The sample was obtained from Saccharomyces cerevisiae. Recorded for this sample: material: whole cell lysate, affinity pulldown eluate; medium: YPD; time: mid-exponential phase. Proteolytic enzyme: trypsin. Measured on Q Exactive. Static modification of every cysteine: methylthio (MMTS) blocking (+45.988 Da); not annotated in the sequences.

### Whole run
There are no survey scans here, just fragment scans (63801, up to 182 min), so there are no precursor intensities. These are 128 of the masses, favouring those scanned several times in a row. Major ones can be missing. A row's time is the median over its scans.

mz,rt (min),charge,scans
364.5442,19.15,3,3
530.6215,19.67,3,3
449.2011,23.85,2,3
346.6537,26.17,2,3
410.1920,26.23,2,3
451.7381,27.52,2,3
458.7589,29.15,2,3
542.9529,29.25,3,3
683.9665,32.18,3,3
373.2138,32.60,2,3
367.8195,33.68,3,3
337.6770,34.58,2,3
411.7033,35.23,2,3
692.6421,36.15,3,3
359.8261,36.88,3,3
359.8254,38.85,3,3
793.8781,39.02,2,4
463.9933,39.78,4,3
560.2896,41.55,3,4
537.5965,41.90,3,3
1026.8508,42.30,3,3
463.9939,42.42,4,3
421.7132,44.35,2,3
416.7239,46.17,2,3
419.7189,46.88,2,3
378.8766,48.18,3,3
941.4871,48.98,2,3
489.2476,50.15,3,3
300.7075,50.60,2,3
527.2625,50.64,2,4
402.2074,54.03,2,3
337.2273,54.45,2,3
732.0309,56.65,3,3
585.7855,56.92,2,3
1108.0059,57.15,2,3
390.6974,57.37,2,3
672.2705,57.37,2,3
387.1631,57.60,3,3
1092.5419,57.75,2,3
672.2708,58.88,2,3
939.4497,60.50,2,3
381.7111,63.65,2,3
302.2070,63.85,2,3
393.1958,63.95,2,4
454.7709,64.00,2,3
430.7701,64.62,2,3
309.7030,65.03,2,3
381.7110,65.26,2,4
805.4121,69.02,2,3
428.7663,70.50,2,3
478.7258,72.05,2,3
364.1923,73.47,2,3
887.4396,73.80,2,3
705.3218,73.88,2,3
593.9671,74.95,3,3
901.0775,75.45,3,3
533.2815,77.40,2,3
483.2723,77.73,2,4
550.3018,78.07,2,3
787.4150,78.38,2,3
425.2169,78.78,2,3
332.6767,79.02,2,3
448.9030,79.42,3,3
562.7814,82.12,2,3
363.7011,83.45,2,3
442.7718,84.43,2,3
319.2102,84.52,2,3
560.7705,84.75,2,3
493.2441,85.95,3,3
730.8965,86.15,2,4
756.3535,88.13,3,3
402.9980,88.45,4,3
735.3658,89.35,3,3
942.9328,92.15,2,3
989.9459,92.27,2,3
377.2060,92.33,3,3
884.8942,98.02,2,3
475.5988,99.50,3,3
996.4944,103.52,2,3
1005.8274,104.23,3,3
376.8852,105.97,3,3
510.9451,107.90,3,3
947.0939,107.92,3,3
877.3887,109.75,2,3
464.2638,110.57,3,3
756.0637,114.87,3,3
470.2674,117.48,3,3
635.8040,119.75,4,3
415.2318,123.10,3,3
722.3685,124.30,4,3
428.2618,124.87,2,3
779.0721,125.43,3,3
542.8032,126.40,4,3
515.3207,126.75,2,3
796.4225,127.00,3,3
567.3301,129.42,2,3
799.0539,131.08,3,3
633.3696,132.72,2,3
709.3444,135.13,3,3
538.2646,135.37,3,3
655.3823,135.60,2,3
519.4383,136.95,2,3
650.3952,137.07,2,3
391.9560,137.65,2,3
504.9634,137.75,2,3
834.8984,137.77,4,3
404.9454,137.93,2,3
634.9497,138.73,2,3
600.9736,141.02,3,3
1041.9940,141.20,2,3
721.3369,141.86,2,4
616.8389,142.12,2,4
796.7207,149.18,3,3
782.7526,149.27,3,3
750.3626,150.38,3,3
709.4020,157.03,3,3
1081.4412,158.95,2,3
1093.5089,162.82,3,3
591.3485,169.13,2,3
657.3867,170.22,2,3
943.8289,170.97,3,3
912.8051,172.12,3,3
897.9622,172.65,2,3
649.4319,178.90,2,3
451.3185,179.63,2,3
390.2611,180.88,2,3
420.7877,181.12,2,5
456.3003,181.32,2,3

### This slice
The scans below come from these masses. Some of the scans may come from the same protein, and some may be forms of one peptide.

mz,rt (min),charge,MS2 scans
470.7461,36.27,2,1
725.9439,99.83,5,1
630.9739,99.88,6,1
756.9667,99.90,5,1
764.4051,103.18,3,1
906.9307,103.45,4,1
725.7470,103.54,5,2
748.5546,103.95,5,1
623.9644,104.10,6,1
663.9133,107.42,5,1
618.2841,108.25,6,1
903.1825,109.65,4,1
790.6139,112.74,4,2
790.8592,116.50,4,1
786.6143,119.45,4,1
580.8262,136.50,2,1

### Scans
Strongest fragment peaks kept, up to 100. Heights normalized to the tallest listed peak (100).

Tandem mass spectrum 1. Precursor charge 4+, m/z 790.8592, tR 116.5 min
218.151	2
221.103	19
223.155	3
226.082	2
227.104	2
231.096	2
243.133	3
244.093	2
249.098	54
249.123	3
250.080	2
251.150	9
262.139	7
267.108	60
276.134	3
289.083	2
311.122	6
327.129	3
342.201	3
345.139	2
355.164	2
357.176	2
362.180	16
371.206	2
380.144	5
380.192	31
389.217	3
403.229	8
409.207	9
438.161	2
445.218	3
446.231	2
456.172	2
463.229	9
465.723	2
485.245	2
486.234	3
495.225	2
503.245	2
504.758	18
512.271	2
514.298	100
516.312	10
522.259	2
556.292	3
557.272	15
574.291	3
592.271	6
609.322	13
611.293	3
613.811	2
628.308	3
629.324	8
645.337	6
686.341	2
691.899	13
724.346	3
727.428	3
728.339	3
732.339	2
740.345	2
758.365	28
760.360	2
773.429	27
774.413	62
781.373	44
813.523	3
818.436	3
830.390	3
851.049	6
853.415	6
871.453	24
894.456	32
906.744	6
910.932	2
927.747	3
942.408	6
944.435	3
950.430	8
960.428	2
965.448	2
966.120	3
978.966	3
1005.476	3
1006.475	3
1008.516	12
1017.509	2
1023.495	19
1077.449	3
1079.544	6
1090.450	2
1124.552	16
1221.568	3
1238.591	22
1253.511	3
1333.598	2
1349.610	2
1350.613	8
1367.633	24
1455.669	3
Possible sequences:
1) EHLTEGGNM(+15.99)AFHN(+0.98)HLNDFAHIEDPLER, 50%
2) EHLTEGGN(+0.98)M(+15.99)AFHNHLNDFAHIEDPLER, 40%
Same sequence; the site is what is uncertain.
Fragment annotation (top candidate): 514.298 y4, 267.108 b2, 249.098 b2-18, 380.192 b3, 758.365 y6, 871.453 y7, 504.758 y8(2+), 362.180 b3-18, 1008.516 y8, 251.150 int HL, 463.229 b4-18, 629.324 y5, 851.049 y22(3+), 853.415 y14(2+), 592.271 b5-18, 1079.544 y9, 243.133 int IE, 728.339 y12(2+), 1455.669 y12, 223.155 int HL-28, 927.747 y24(3+), 244.093 int EGG, 345.139 int TEGG, 965.448 y25(3+), 910.932 y15(2+), 231.096 int TE, 613.811 y10(2+), 226.082 int EGG-18

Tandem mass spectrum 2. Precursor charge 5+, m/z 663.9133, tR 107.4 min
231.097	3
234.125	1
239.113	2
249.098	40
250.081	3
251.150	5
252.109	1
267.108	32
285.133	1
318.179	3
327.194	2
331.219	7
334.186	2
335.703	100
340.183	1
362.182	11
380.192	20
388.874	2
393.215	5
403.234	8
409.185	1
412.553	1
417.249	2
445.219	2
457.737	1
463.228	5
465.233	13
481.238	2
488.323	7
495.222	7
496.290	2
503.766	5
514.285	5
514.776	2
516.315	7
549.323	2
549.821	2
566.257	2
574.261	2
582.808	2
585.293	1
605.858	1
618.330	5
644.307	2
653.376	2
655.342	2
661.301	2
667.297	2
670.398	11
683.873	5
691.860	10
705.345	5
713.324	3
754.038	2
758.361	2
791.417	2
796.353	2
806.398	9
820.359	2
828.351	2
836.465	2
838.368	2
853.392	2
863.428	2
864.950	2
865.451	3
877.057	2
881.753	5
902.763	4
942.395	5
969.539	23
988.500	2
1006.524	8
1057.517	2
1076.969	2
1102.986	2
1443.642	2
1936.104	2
Possible sequences:
1) EHLTEGGNM(+15.99)AFHNHLNDFAHIEDPLERR, 99%
Fragment annotation: 335.703 y5(2+), 249.098 b2-18, 267.108 b2, 380.192 b3, 670.398 y5, 362.182 b3-18, 691.860 y11(2+), 806.398 y13(2+), 495.222 int HIED, 331.219 y2, 514.285 y8(2+), 463.228 b4-18, 251.150 int HL, 618.330 y10(2+), 393.215 y6(2+), 902.763 y23(3+), 231.097 int TE, 496.290 int PLER, 582.808 y9(2+), 239.113 a2, 754.038 y18(3+), 838.368 b8, 388.874 y9(3+), 820.359 b8-18, 653.376 y5-17, 667.297 b6, 481.238 b4, 412.553 y10(3+), 457.737 y7(2+), 340.183 int PLE, 285.133 int FH, 252.109 int HN

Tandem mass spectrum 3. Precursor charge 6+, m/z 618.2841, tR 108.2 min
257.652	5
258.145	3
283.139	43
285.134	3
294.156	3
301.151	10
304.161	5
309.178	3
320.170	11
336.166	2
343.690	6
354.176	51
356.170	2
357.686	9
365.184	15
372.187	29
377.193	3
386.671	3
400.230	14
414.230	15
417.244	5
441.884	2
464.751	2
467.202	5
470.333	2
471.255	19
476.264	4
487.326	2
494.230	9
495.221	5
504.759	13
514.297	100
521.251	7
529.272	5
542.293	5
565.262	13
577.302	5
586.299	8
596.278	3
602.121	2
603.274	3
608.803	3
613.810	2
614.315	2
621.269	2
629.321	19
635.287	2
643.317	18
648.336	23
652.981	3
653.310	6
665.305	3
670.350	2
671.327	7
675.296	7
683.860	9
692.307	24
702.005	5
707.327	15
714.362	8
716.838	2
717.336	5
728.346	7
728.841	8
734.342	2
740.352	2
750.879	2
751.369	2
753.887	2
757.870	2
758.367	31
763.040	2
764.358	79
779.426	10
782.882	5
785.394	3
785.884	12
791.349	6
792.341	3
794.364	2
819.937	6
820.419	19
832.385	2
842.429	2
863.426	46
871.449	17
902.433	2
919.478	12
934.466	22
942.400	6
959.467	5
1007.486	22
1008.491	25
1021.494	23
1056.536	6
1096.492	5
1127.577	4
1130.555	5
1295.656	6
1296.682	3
Possible sequences:
1) S(+79.97)LHKEHLTEGGNM(+15.99)AFHNHLNDFAHIEDPLER, 75%
2) something unlisted, 25%
Fragment annotation: 514.297 y4, 758.367 y6, 692.307 b12(2+), 629.321 y5, 643.317 b12-98(2+), 871.449 y7, 414.230 b7-98(2+), 504.759 y8(2+), 320.170 b3-98, 357.686 b6-98(2+), 586.299 b11-98(2+), 728.841 y12(2+)+i, 714.362 b6-98, 671.327 y11(2+), 728.346 y12(2+), 653.310 y16(3+)+i, 417.244 y3, 577.302 b5-98, 495.221 int HIED, 529.272 b9-98(2+), 304.161 y2, 257.652 y4(2+), 702.005 y17(3+), 652.981 y16(3+), 792.341 b14-18(2+), 740.352 y6-18, 614.315 y10(2+)+i, 356.170 int AFH, 716.838 b13-98(2+), 635.287 b11(2+), 464.751 b8-98(2+), 613.810 y10(2+)

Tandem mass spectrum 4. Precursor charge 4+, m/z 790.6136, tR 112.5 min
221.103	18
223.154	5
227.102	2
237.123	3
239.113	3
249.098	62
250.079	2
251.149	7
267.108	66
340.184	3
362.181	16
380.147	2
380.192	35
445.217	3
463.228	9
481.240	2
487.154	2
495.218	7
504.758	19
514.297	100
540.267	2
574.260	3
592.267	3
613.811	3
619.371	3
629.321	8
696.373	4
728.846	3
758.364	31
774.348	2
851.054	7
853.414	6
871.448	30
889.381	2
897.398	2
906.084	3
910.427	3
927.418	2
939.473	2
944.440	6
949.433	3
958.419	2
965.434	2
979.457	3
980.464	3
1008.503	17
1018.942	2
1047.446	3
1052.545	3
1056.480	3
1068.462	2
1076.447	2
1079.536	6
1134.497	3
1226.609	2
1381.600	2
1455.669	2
Compared with scan 2, this peptide measures about 156.10 Da lighter. Recurring here: scan 2's b2, b3 and b4. Shifted by that mass, divided by the ion's charge: that scan's y5 to 514.297 (y4 here), y9(2+) to 504.758 (y8(2+) here), y10(2+) to 540.267 (y9(2+) here), y11(2+) to 613.811 (y10(2+) here).
Possible sequences:
1) EHLTEGGNM(+15.99)AFHNHLNDFAHIEDPLER, 99%
Fragment annotation: 514.297 y4, 267.108 b2, 249.098 b2-18, 380.192 b3, 758.364 y6, 871.448 y7, 504.758 y8(2+), 1008.503 y8, 362.181 b3-18, 463.228 b4-18, 629.321 y5, 495.218 int HIED, 251.149 int HL, 1079.536 y9, 853.414 y14(2+), 223.154 int HL-28, 613.811 y10(2+), 592.267 b5-18, 239.113 a2, 340.184 int PLE, 910.427 y15(2+), 958.419 b17-18(2+), 481.240 b4, 1226.609 y10, 1381.600 y24-18(2+), 1455.669 y12, 927.418 y24(3+), 540.267 y9(2+)

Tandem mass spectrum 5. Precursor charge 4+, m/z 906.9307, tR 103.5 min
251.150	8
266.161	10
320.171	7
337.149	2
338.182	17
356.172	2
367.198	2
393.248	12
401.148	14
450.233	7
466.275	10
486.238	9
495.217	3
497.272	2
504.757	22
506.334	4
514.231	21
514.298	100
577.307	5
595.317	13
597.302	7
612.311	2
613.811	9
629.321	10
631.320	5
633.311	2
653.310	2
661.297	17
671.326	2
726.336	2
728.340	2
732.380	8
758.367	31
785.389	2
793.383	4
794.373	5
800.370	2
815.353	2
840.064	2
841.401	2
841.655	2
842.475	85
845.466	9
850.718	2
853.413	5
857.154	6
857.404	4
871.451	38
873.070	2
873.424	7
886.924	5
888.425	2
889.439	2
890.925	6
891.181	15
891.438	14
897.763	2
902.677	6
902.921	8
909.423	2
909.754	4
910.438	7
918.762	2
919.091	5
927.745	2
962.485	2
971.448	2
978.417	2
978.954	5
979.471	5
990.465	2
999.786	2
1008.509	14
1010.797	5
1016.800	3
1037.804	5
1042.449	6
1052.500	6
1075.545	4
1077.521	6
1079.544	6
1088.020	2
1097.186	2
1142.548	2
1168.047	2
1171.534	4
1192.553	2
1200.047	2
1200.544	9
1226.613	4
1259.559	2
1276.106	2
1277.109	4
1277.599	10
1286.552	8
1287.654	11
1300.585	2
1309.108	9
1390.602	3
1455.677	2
Relative to scan 4, this peptide measures about 465.27 Da heavier. Shared peaks include that scan's y8, y8(2+), y9, y10, y10(2+), y12, y14(2+) and y15(2+). Shifted by that mass: scan 4's b2 to 732.380 (b6 here), b3 to 845.466 (b7 here).
Possible sequences:
1) SLHKEHLTEGGNM(+15.99)AFHNHLNDFAHIEDPLER, 99%
Fragment annotation: 514.298 y4, 871.451 y7, 758.367 y6, 504.757 y8(2+), 338.182 b3, 891.181 precursor-64(4+)+i, 1008.509 y8, 891.438 precursor-64(4+)+2i, 595.317 b5, 629.321 y5, 266.161 int HK, 466.275 b4, 1309.108 b23(2+), 613.811 y10(2+), 845.466 b7, 732.380 b6, 902.921 precursor-17(4+)+i, 251.150 int LH, 320.171 b3-18, 910.438 y15(2+), 1079.544 y9, 1052.500 y17(2+), 902.677 precursor-17(4+), 890.925 precursor-64(4+), 577.307 b5-18, 978.954 y16(2+), 1037.804 b27(3+), 919.091 b24(3+)+i, 1010.797 y26(3+), 853.413 y14(2+), 1075.545 b9, 1226.613 y10, 495.217 int HIED, 800.370 b21(3+), 918.762 b24(3+), 1300.585 b23-17(2+), 850.718 y22(3+), 1200.047 b21(2+), 497.272 y4-17, 1088.020 y18(2+), 1142.548 b20(2+), 873.070 b23(3+), 356.172 int AFH, 1455.677 y12, 728.340 y12(2+), 671.326 y11(2+)

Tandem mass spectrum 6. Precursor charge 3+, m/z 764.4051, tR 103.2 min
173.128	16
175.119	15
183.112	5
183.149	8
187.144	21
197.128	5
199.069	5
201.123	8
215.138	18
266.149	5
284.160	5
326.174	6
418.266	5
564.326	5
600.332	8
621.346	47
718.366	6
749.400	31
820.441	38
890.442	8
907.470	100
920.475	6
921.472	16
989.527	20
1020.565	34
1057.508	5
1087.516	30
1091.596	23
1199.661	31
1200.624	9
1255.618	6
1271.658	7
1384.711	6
Possible sequences:
1) SLNYAKMVLDAGAQFLTVHGR, 60%
2) something unlisted, 40%
Fragment annotation: 907.470 b8, 1020.565 b9, 173.128 a2, 175.119 y1, 201.123 b2, 890.442 b8-17, 1271.658 y12, 1384.711 y13, 183.112 b2-18

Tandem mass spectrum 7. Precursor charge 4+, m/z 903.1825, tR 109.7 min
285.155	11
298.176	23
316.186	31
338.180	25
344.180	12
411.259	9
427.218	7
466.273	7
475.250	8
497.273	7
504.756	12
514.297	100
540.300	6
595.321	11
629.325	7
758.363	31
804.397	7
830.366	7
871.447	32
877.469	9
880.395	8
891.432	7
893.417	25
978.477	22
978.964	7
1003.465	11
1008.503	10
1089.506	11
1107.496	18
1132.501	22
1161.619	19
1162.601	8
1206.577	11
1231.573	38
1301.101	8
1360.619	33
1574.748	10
Possible sequences:
1) SLHKEHLTEGGNMAFHNHLNDFAHIEDPLER via the M+1 peak, 85%
2) something unlisted, 15%
Fragment annotation: 514.297 y4, 1360.619 b24-18(2+), 871.447 y7, 758.363 y6, 338.180 b3, 344.180 int LTE, 504.756 y8(2+), 595.321 b5, 1008.503 y8, 1301.101 b23(2+), 978.964 y16(2+), 629.325 y5, 497.273 y4-17, 466.273 b4, 427.218 y7-18(2+)

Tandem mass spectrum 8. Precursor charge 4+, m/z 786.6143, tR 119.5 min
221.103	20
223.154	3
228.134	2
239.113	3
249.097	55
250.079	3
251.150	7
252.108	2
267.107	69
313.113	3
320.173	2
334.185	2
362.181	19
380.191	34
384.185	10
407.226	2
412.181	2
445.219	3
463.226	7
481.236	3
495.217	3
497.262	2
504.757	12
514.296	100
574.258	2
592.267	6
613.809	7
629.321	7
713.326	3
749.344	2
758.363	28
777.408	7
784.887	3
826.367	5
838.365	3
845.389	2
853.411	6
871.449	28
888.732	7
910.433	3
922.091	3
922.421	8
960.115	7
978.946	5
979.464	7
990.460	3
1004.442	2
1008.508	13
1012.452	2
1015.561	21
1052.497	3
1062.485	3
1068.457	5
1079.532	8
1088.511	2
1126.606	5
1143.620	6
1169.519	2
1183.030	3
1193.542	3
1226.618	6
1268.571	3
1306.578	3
Relative to scan 4, this peptide measures about 16.00 Da lighter. Recurring here: that scan's y7, y8, y8(2+), y9, y10, y10(2+), y14(2+) and y15(2+). Shifted by that mass, divided by the ion's charge: scan 4's y24(3+) to 922.091.
Possible sequences:
1) EHLTEGGNMAFHNHLNDFAHIEDPLER, 99%
Fragment annotation: 514.296 y4, 267.107 b2, 249.097 b2-18, 380.191 b3, 871.449 y7, 758.363 y6, 362.181 b3-18, 1008.508 y8, 504.757 y8(2+), 922.421 y24(3+)+i, 1079.532 y9, 251.150 int HL, 629.321 y5, 463.226 b4-18, 613.809 y10(2+), 853.411 y14(2+), 1226.618 y10, 592.267 b5-18, 1068.457 b19(2+), 922.091 y24(3+), 1052.497 y17(2+), 223.154 int HL-28, 239.113 a2, 481.236 b4, 838.365 b8, 1193.542 b21(2+), 495.217 int HIED, 910.433 y15(2+), 784.887 y13(2+), 845.389 y22(3+), 252.108 int HN, 228.134 int LN

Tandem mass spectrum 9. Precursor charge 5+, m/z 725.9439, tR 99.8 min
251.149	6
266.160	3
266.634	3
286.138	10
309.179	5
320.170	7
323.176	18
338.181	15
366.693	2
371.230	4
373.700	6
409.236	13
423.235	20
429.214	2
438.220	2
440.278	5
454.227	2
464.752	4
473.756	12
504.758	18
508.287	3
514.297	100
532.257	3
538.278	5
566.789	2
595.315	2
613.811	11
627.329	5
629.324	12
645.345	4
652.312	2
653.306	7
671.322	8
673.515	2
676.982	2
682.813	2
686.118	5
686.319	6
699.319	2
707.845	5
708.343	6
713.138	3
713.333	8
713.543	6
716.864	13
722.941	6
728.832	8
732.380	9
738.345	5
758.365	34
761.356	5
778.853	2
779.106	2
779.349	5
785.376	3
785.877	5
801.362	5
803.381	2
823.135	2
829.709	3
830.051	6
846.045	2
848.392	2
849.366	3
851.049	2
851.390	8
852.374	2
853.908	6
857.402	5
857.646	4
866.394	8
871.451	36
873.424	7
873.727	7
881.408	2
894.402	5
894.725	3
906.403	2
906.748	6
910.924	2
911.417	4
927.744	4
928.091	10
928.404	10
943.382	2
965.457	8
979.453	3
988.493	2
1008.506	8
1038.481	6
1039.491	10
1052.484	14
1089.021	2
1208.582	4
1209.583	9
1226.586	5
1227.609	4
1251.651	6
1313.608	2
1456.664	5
Against scan 5, the neutral mass is about 0.99 Da heavier. The peaks in common include that scan's y4, y5, y6, y7, y8, y8(2+), y10(2+) and y11(2+). Moved by the same mass, divided by the ion's charge: that scan's y12 to 1456.664, y12(2+) to 728.832, y14(2+) to 853.908, y15(2+) to 910.924, y16(2+) to 979.453.
Possible sequences:
1) SLHKEHLTEGGNM(+15.99)AFHNHLN(+0.98)DFAHIEDPLER, 98%
Fragment annotation: 514.297 y4, 871.451 y7, 758.365 y6, 423.235 b7(2+), 504.758 y8(2+), 338.181 b3, 473.756 b8(2+), 629.324 y5, 613.811 y10(2+), 732.380 b6, 1209.583 y10-17, 713.333 precursor-64(5+)+i, 728.832 y12(2+), 671.322 y11(2+), 1008.506 y8, 320.170 b3-18, 653.306 y16(3+), 251.149 int LH, 853.908 y14(2+), 686.319 b18(3+), 894.402 b16-18(2+), 1456.664 y12, 538.278 b9(2+), 785.877 y13(2+)+i, 761.356 b14(2+), 927.744 y24(3+), 464.752 b8-18(2+), 508.287 int LHKE, 266.160 int HK, 532.257 int HKEH, 713.138 precursor-64(5+), 785.376 y13(2+), 979.453 y16(2+), 595.315 b5, 851.049 y22(3+), 366.693 b6(2+), 652.312 b12(2+), 910.924 y15(2+), 566.789 b10(2+)

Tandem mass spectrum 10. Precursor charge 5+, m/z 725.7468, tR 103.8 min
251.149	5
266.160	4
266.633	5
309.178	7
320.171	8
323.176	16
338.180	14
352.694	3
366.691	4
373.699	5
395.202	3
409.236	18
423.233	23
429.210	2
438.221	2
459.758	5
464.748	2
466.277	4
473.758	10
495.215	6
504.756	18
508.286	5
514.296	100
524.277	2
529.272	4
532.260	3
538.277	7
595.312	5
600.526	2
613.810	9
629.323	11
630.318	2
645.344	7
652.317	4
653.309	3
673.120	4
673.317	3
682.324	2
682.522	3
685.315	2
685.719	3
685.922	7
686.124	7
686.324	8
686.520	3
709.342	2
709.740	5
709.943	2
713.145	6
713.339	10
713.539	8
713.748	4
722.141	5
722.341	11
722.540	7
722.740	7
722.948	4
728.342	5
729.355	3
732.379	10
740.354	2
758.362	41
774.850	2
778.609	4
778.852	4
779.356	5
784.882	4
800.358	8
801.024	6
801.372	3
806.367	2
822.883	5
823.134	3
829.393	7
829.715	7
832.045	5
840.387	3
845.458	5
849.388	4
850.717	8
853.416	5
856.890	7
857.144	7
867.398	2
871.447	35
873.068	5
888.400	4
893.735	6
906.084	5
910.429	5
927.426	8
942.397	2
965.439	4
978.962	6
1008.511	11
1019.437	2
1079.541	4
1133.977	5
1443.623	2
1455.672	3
Same neutral mass as scan 5, in a different charge state and at about the same time. Shared peaks include scan 5's y9, y10(2+), y12, y12(2+), y14(2+), y15(2+), y16(2+) and y22(3+).
Possible sequences:
1) SLHKEHLTEGGNM(+15.99)AFHNHLNDFAHIEDPLER, 99%
Fragment annotation: 514.296 y4, 758.362 y6, 871.447 y7, 423.233 b7(2+), 504.756 y8(2+), 338.180 b3, 722.341 precursor-17(5+), 629.323 y5, 1008.511 y8, 732.379 b6, 473.758 b8(2+), 613.810 y10(2+), 686.324 b18(3+), 320.171 b3-18, 850.717 y22(3+), 800.358 b21(3+), 927.426 y24(3+), 722.740 precursor-17(5+)+2i, 722.540 precursor-17(5+)+i, 685.922 y29(5+)+i, 686.124 y29(5+)+2i, 538.277 b9(2+), 495.215 int HIED, 893.735 y23(3+), 978.962 y16(2+), 873.068 b23(3+), 595.312 b5, 251.149 int LH, 853.416 y14(2+), 728.342 y12(2+), 508.286 int LHKE, 722.141 precursor-18(5+), 910.429 y15(2+), 845.458 b7, 466.277 b4, 266.160 int HK, 529.272 b9-18(2+), 366.691 b6(2+), 652.317 b12(2+), 784.882 y13(2+), 849.388 b22(3+), 1079.541 y9, 532.260 int HKEH, 1455.672 y12, 685.719 y29(5+), 395.202 int HKE, 464.748 b8-18(2+), 740.354 y6-18

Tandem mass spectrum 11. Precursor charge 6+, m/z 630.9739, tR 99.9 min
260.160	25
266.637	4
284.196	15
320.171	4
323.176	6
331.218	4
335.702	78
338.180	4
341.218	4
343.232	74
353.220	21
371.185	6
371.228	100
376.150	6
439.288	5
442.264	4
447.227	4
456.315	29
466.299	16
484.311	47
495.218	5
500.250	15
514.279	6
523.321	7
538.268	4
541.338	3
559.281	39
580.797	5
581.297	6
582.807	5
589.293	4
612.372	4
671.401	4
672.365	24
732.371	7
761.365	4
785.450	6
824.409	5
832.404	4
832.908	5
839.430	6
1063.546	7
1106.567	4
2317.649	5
Compared with scan 10, the neutral mass is about 156.10 Da heavier. Recurring here: that scan's b3 and b6. Shifted by that mass, divided by the ion's charge: that scan's y8(2+) to 582.807 (y9(2+) here).
Possible sequences:
1) SLHKEHLTEGGNM(+15.99)AFHNHLNDFAHIEDPLERR, 60%
2) something unlisted, 40%
Fragment annotation: 335.702 y5(2+), 732.371 b6, 514.279 y8(2+), 582.807 y9(2+), 331.218 y2, 338.180 b3, 320.171 b3-18, 761.365 b14(2+)

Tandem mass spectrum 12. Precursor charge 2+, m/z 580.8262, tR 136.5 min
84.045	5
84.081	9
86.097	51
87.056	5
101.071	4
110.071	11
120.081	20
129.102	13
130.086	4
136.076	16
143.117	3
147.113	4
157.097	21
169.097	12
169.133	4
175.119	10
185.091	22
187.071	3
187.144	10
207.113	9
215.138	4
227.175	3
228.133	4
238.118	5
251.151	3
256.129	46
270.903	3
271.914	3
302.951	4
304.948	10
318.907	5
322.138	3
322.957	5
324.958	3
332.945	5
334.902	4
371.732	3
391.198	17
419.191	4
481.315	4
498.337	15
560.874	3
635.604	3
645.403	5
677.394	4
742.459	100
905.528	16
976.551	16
Possible sequences:
1) SPAYPFPLLR, 99%
Fragment annotation: 742.459 y6, 86.097 imm(L/I), 256.129 b3, 185.091 b2, 157.097 a2, 120.081 imm(F), 391.198 a4, 976.551 y8, 136.076 imm(Y), 905.528 y7, 498.337 y4, 169.097 int PA, 175.119 y1, 238.118 b3-18, 645.403 y5, 228.133 a3, 419.191 b4, 481.315 y4-17, 371.732 y6(2+), 227.175 int LL

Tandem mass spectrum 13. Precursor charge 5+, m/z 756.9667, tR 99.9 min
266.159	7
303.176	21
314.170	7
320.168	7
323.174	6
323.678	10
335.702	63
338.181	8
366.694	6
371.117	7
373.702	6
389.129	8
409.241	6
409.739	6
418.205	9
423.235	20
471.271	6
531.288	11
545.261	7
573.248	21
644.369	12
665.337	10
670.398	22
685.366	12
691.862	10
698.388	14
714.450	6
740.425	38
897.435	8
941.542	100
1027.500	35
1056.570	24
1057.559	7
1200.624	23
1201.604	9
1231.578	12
Against scan 10, this peptide measures about 156.10 Da heavier. The peaks in common include that scan's b3, b6(2+) and b7(2+). Moved by the same mass, divided by the ion's charge: scan 10's y4 to 670.398 (y5 here), y10(2+) to 691.862 (y11(2+) here).
Possible sequences:
1) SLHKEHLTEGGNM(+15.99)AFHNHLNDFAHIEDPLERR, 60%
2) something unlisted, 40%
Fragment annotation: 335.702 y5(2+), 670.398 y5, 423.235 b7(2+), 691.862 y11(2+), 338.181 b3, 897.435 y7-17, 320.168 b3-18, 366.694 b6(2+)

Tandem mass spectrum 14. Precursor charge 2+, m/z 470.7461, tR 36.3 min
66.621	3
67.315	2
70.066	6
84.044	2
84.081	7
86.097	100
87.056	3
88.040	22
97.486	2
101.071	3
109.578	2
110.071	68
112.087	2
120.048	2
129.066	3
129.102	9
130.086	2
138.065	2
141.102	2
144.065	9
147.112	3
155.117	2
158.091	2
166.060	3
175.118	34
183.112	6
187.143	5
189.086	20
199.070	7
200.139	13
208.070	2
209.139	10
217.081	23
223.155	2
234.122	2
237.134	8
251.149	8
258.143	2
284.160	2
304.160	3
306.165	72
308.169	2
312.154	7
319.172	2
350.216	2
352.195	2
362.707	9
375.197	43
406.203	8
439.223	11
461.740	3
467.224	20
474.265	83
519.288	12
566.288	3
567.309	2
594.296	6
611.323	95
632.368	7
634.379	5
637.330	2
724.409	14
Possible sequences:
1) DTIHVAER, 99%
Fragment annotation: 86.097 imm(L/I), 611.323 y5, 474.265 y4, 306.165 y5(2+), 110.071 imm(H), 375.197 y3, 175.118 y1, 217.081 b2, 88.040 a1, 467.224 b4, 189.086 a2, 724.409 y6, 209.139 int HV-28, 362.707 y6(2+), 251.149 int IH, 237.134 int HV, 312.154 b3-18, 199.070 b2-18, 594.296 y5-17, 304.160 y2, 566.288 b5, 461.740 precursor-18(2+), 223.155 int IH-28, 112.087 imm(R-17), 637.330 b6, 84.044 imm(E-18), 352.195 int TIH, 350.216 int IHV, 308.169 int HVA, 158.091 y1-17

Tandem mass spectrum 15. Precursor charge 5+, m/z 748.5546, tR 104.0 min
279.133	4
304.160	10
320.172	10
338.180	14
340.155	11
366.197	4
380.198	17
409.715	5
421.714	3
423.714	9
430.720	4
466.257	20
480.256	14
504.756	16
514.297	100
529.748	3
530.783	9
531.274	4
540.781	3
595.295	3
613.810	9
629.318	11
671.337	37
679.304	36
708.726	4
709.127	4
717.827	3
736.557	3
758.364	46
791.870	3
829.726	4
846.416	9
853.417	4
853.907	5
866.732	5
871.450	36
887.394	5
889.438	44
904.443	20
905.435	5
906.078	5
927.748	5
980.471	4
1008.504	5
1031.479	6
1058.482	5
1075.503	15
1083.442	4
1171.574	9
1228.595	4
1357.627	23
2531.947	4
Relative to scan 10, this peptide measures about 114.04 Da heavier. The peaks in common include that scan's y4, y5, y6, y7, y8, y8(2+), y10(2+) and y14(2+). Shifted by that mass, divided by the ion's charge: that scan's b6 to 846.416, b6(2+) to 423.714, b7(2+) to 480.256, b8(2+) to 530.783, b9(2+) to 595.295.
Possible sequences:
1) SLHK(+114.04)EHLTEGGNM(+15.99)AFHNHLNDFAHIEDPLER, 85%
2) something unlisted, 15%
Fragment annotation: 514.297 y4, 758.364 y6, 871.450 y7, 504.756 y8(2+), 480.256 b7(2+), 338.180 b3, 629.318 y5, 304.160 y2, 320.172 b3-18, 423.714 b6(2+), 846.416 b6, 613.810 y10(2+), 1171.574 b9-18, 530.783 b8(2+), 1008.504 y8, 887.394 b22(3+), 1228.595 b10-18, 853.417 y14(2+), 531.274 y9-18(2+), 595.295 b9(2+)

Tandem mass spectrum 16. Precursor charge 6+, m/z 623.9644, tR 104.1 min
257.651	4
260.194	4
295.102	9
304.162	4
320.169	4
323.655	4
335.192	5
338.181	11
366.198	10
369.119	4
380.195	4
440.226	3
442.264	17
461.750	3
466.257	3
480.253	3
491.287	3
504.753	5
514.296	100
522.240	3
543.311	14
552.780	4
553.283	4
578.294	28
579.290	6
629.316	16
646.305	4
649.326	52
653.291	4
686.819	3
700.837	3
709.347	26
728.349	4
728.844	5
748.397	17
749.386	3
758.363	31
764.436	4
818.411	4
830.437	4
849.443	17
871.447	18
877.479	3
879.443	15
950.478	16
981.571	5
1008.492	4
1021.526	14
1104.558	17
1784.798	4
Possible sequences:
1) SLHK(+114.04)EHLTEGGNM(+15.99)AFHNHLNDFAHIEDPLER, 35%
2) something unlisted, 65%
Fragment annotation: 514.296 y4, 758.363 y6, 709.347 b12(2+), 871.447 y7, 629.316 y5, 338.181 b3, 728.844 y12(2+)+i, 504.753 y8(2+), 320.169 b3-18, 646.305 int HK(+114.04)EH, 257.651 y4(2+), 728.349 y12(2+), 1008.492 y8, 304.162 y2, 700.837 b12-17(2+), 522.240 b13(3+), 480.253 b7(2+)

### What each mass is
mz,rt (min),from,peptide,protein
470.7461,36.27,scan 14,DTIHVAER,PHO84
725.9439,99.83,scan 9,SLHKEHLTEGGNM(+15.99)AFHNHLN(+0.98)DFAHIEDPLER,PHO84
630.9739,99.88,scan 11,SLHKEHLTEGGNM(+15.99)AFHNHLNDFAHIEDPLERR (uncertain),"PHO84, if the peptide is right"
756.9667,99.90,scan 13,SLHKEHLTEGGNM(+15.99)AFHNHLNDFAHIEDPLERR (uncertain),"PHO84, if the peptide is right"
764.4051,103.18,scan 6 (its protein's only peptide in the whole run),SLNYAKMVLDAGAQFLTVHGR (uncertain),"DUS1, if the peptide is right (rests on one peptide)"
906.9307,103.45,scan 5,SLHKEHLTEGGNM(+15.99)AFHNHLNDFAHIEDPLER,PHO84
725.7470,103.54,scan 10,SLHKEHLTEGGNM(+15.99)AFHNHLNDFAHIEDPLER,PHO84
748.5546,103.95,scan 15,SLHK(+114.04)EHLTEGGNM(+15.99)AFHNHLNDFAHIEDPLER,PHO84
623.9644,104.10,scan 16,SLHK(+114.04)EHLTEGGNM(+15.99)AFHNHLNDFAHIEDPLER (only a guess),"PHO84, if the peptide is right"
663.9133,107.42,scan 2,EHLTEGGNM(+15.99)AFHNHLNDFAHIEDPLERR,PHO84
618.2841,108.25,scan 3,S(+79.97)LHKEHLTEGGNM(+15.99)AFHNHLNDFAHIEDPLER (uncertain),"PHO84, if the peptide is right"
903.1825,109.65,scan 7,SLHKEHLTEGGNMAFHNHLNDFAHIEDPLER via the M+1 peak,PHO84
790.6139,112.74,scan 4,EHLTEGGNM(+15.99)AFHNHLNDFAHIEDPLER,PHO84
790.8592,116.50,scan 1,EHLTEGGNM(+15.99)AFHN(+0.98)HLNDFAHIEDPLER (site uncertain),PHO84
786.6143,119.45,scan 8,EHLTEGGNMAFHNHLNDFAHIEDPLER,PHO84
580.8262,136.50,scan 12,SPAYPFPLLR,OST3

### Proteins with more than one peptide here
- Scans 1, 2, 4, 5, 7, 8, 9, 10, 14 and 15: 4 peptides of Inorganic phosphate transporter PHO84 (PHO84, P25297). These scans cover residues 7-46 of its 587 residues. Scans 3, 11, 13 and 16 may belong here too.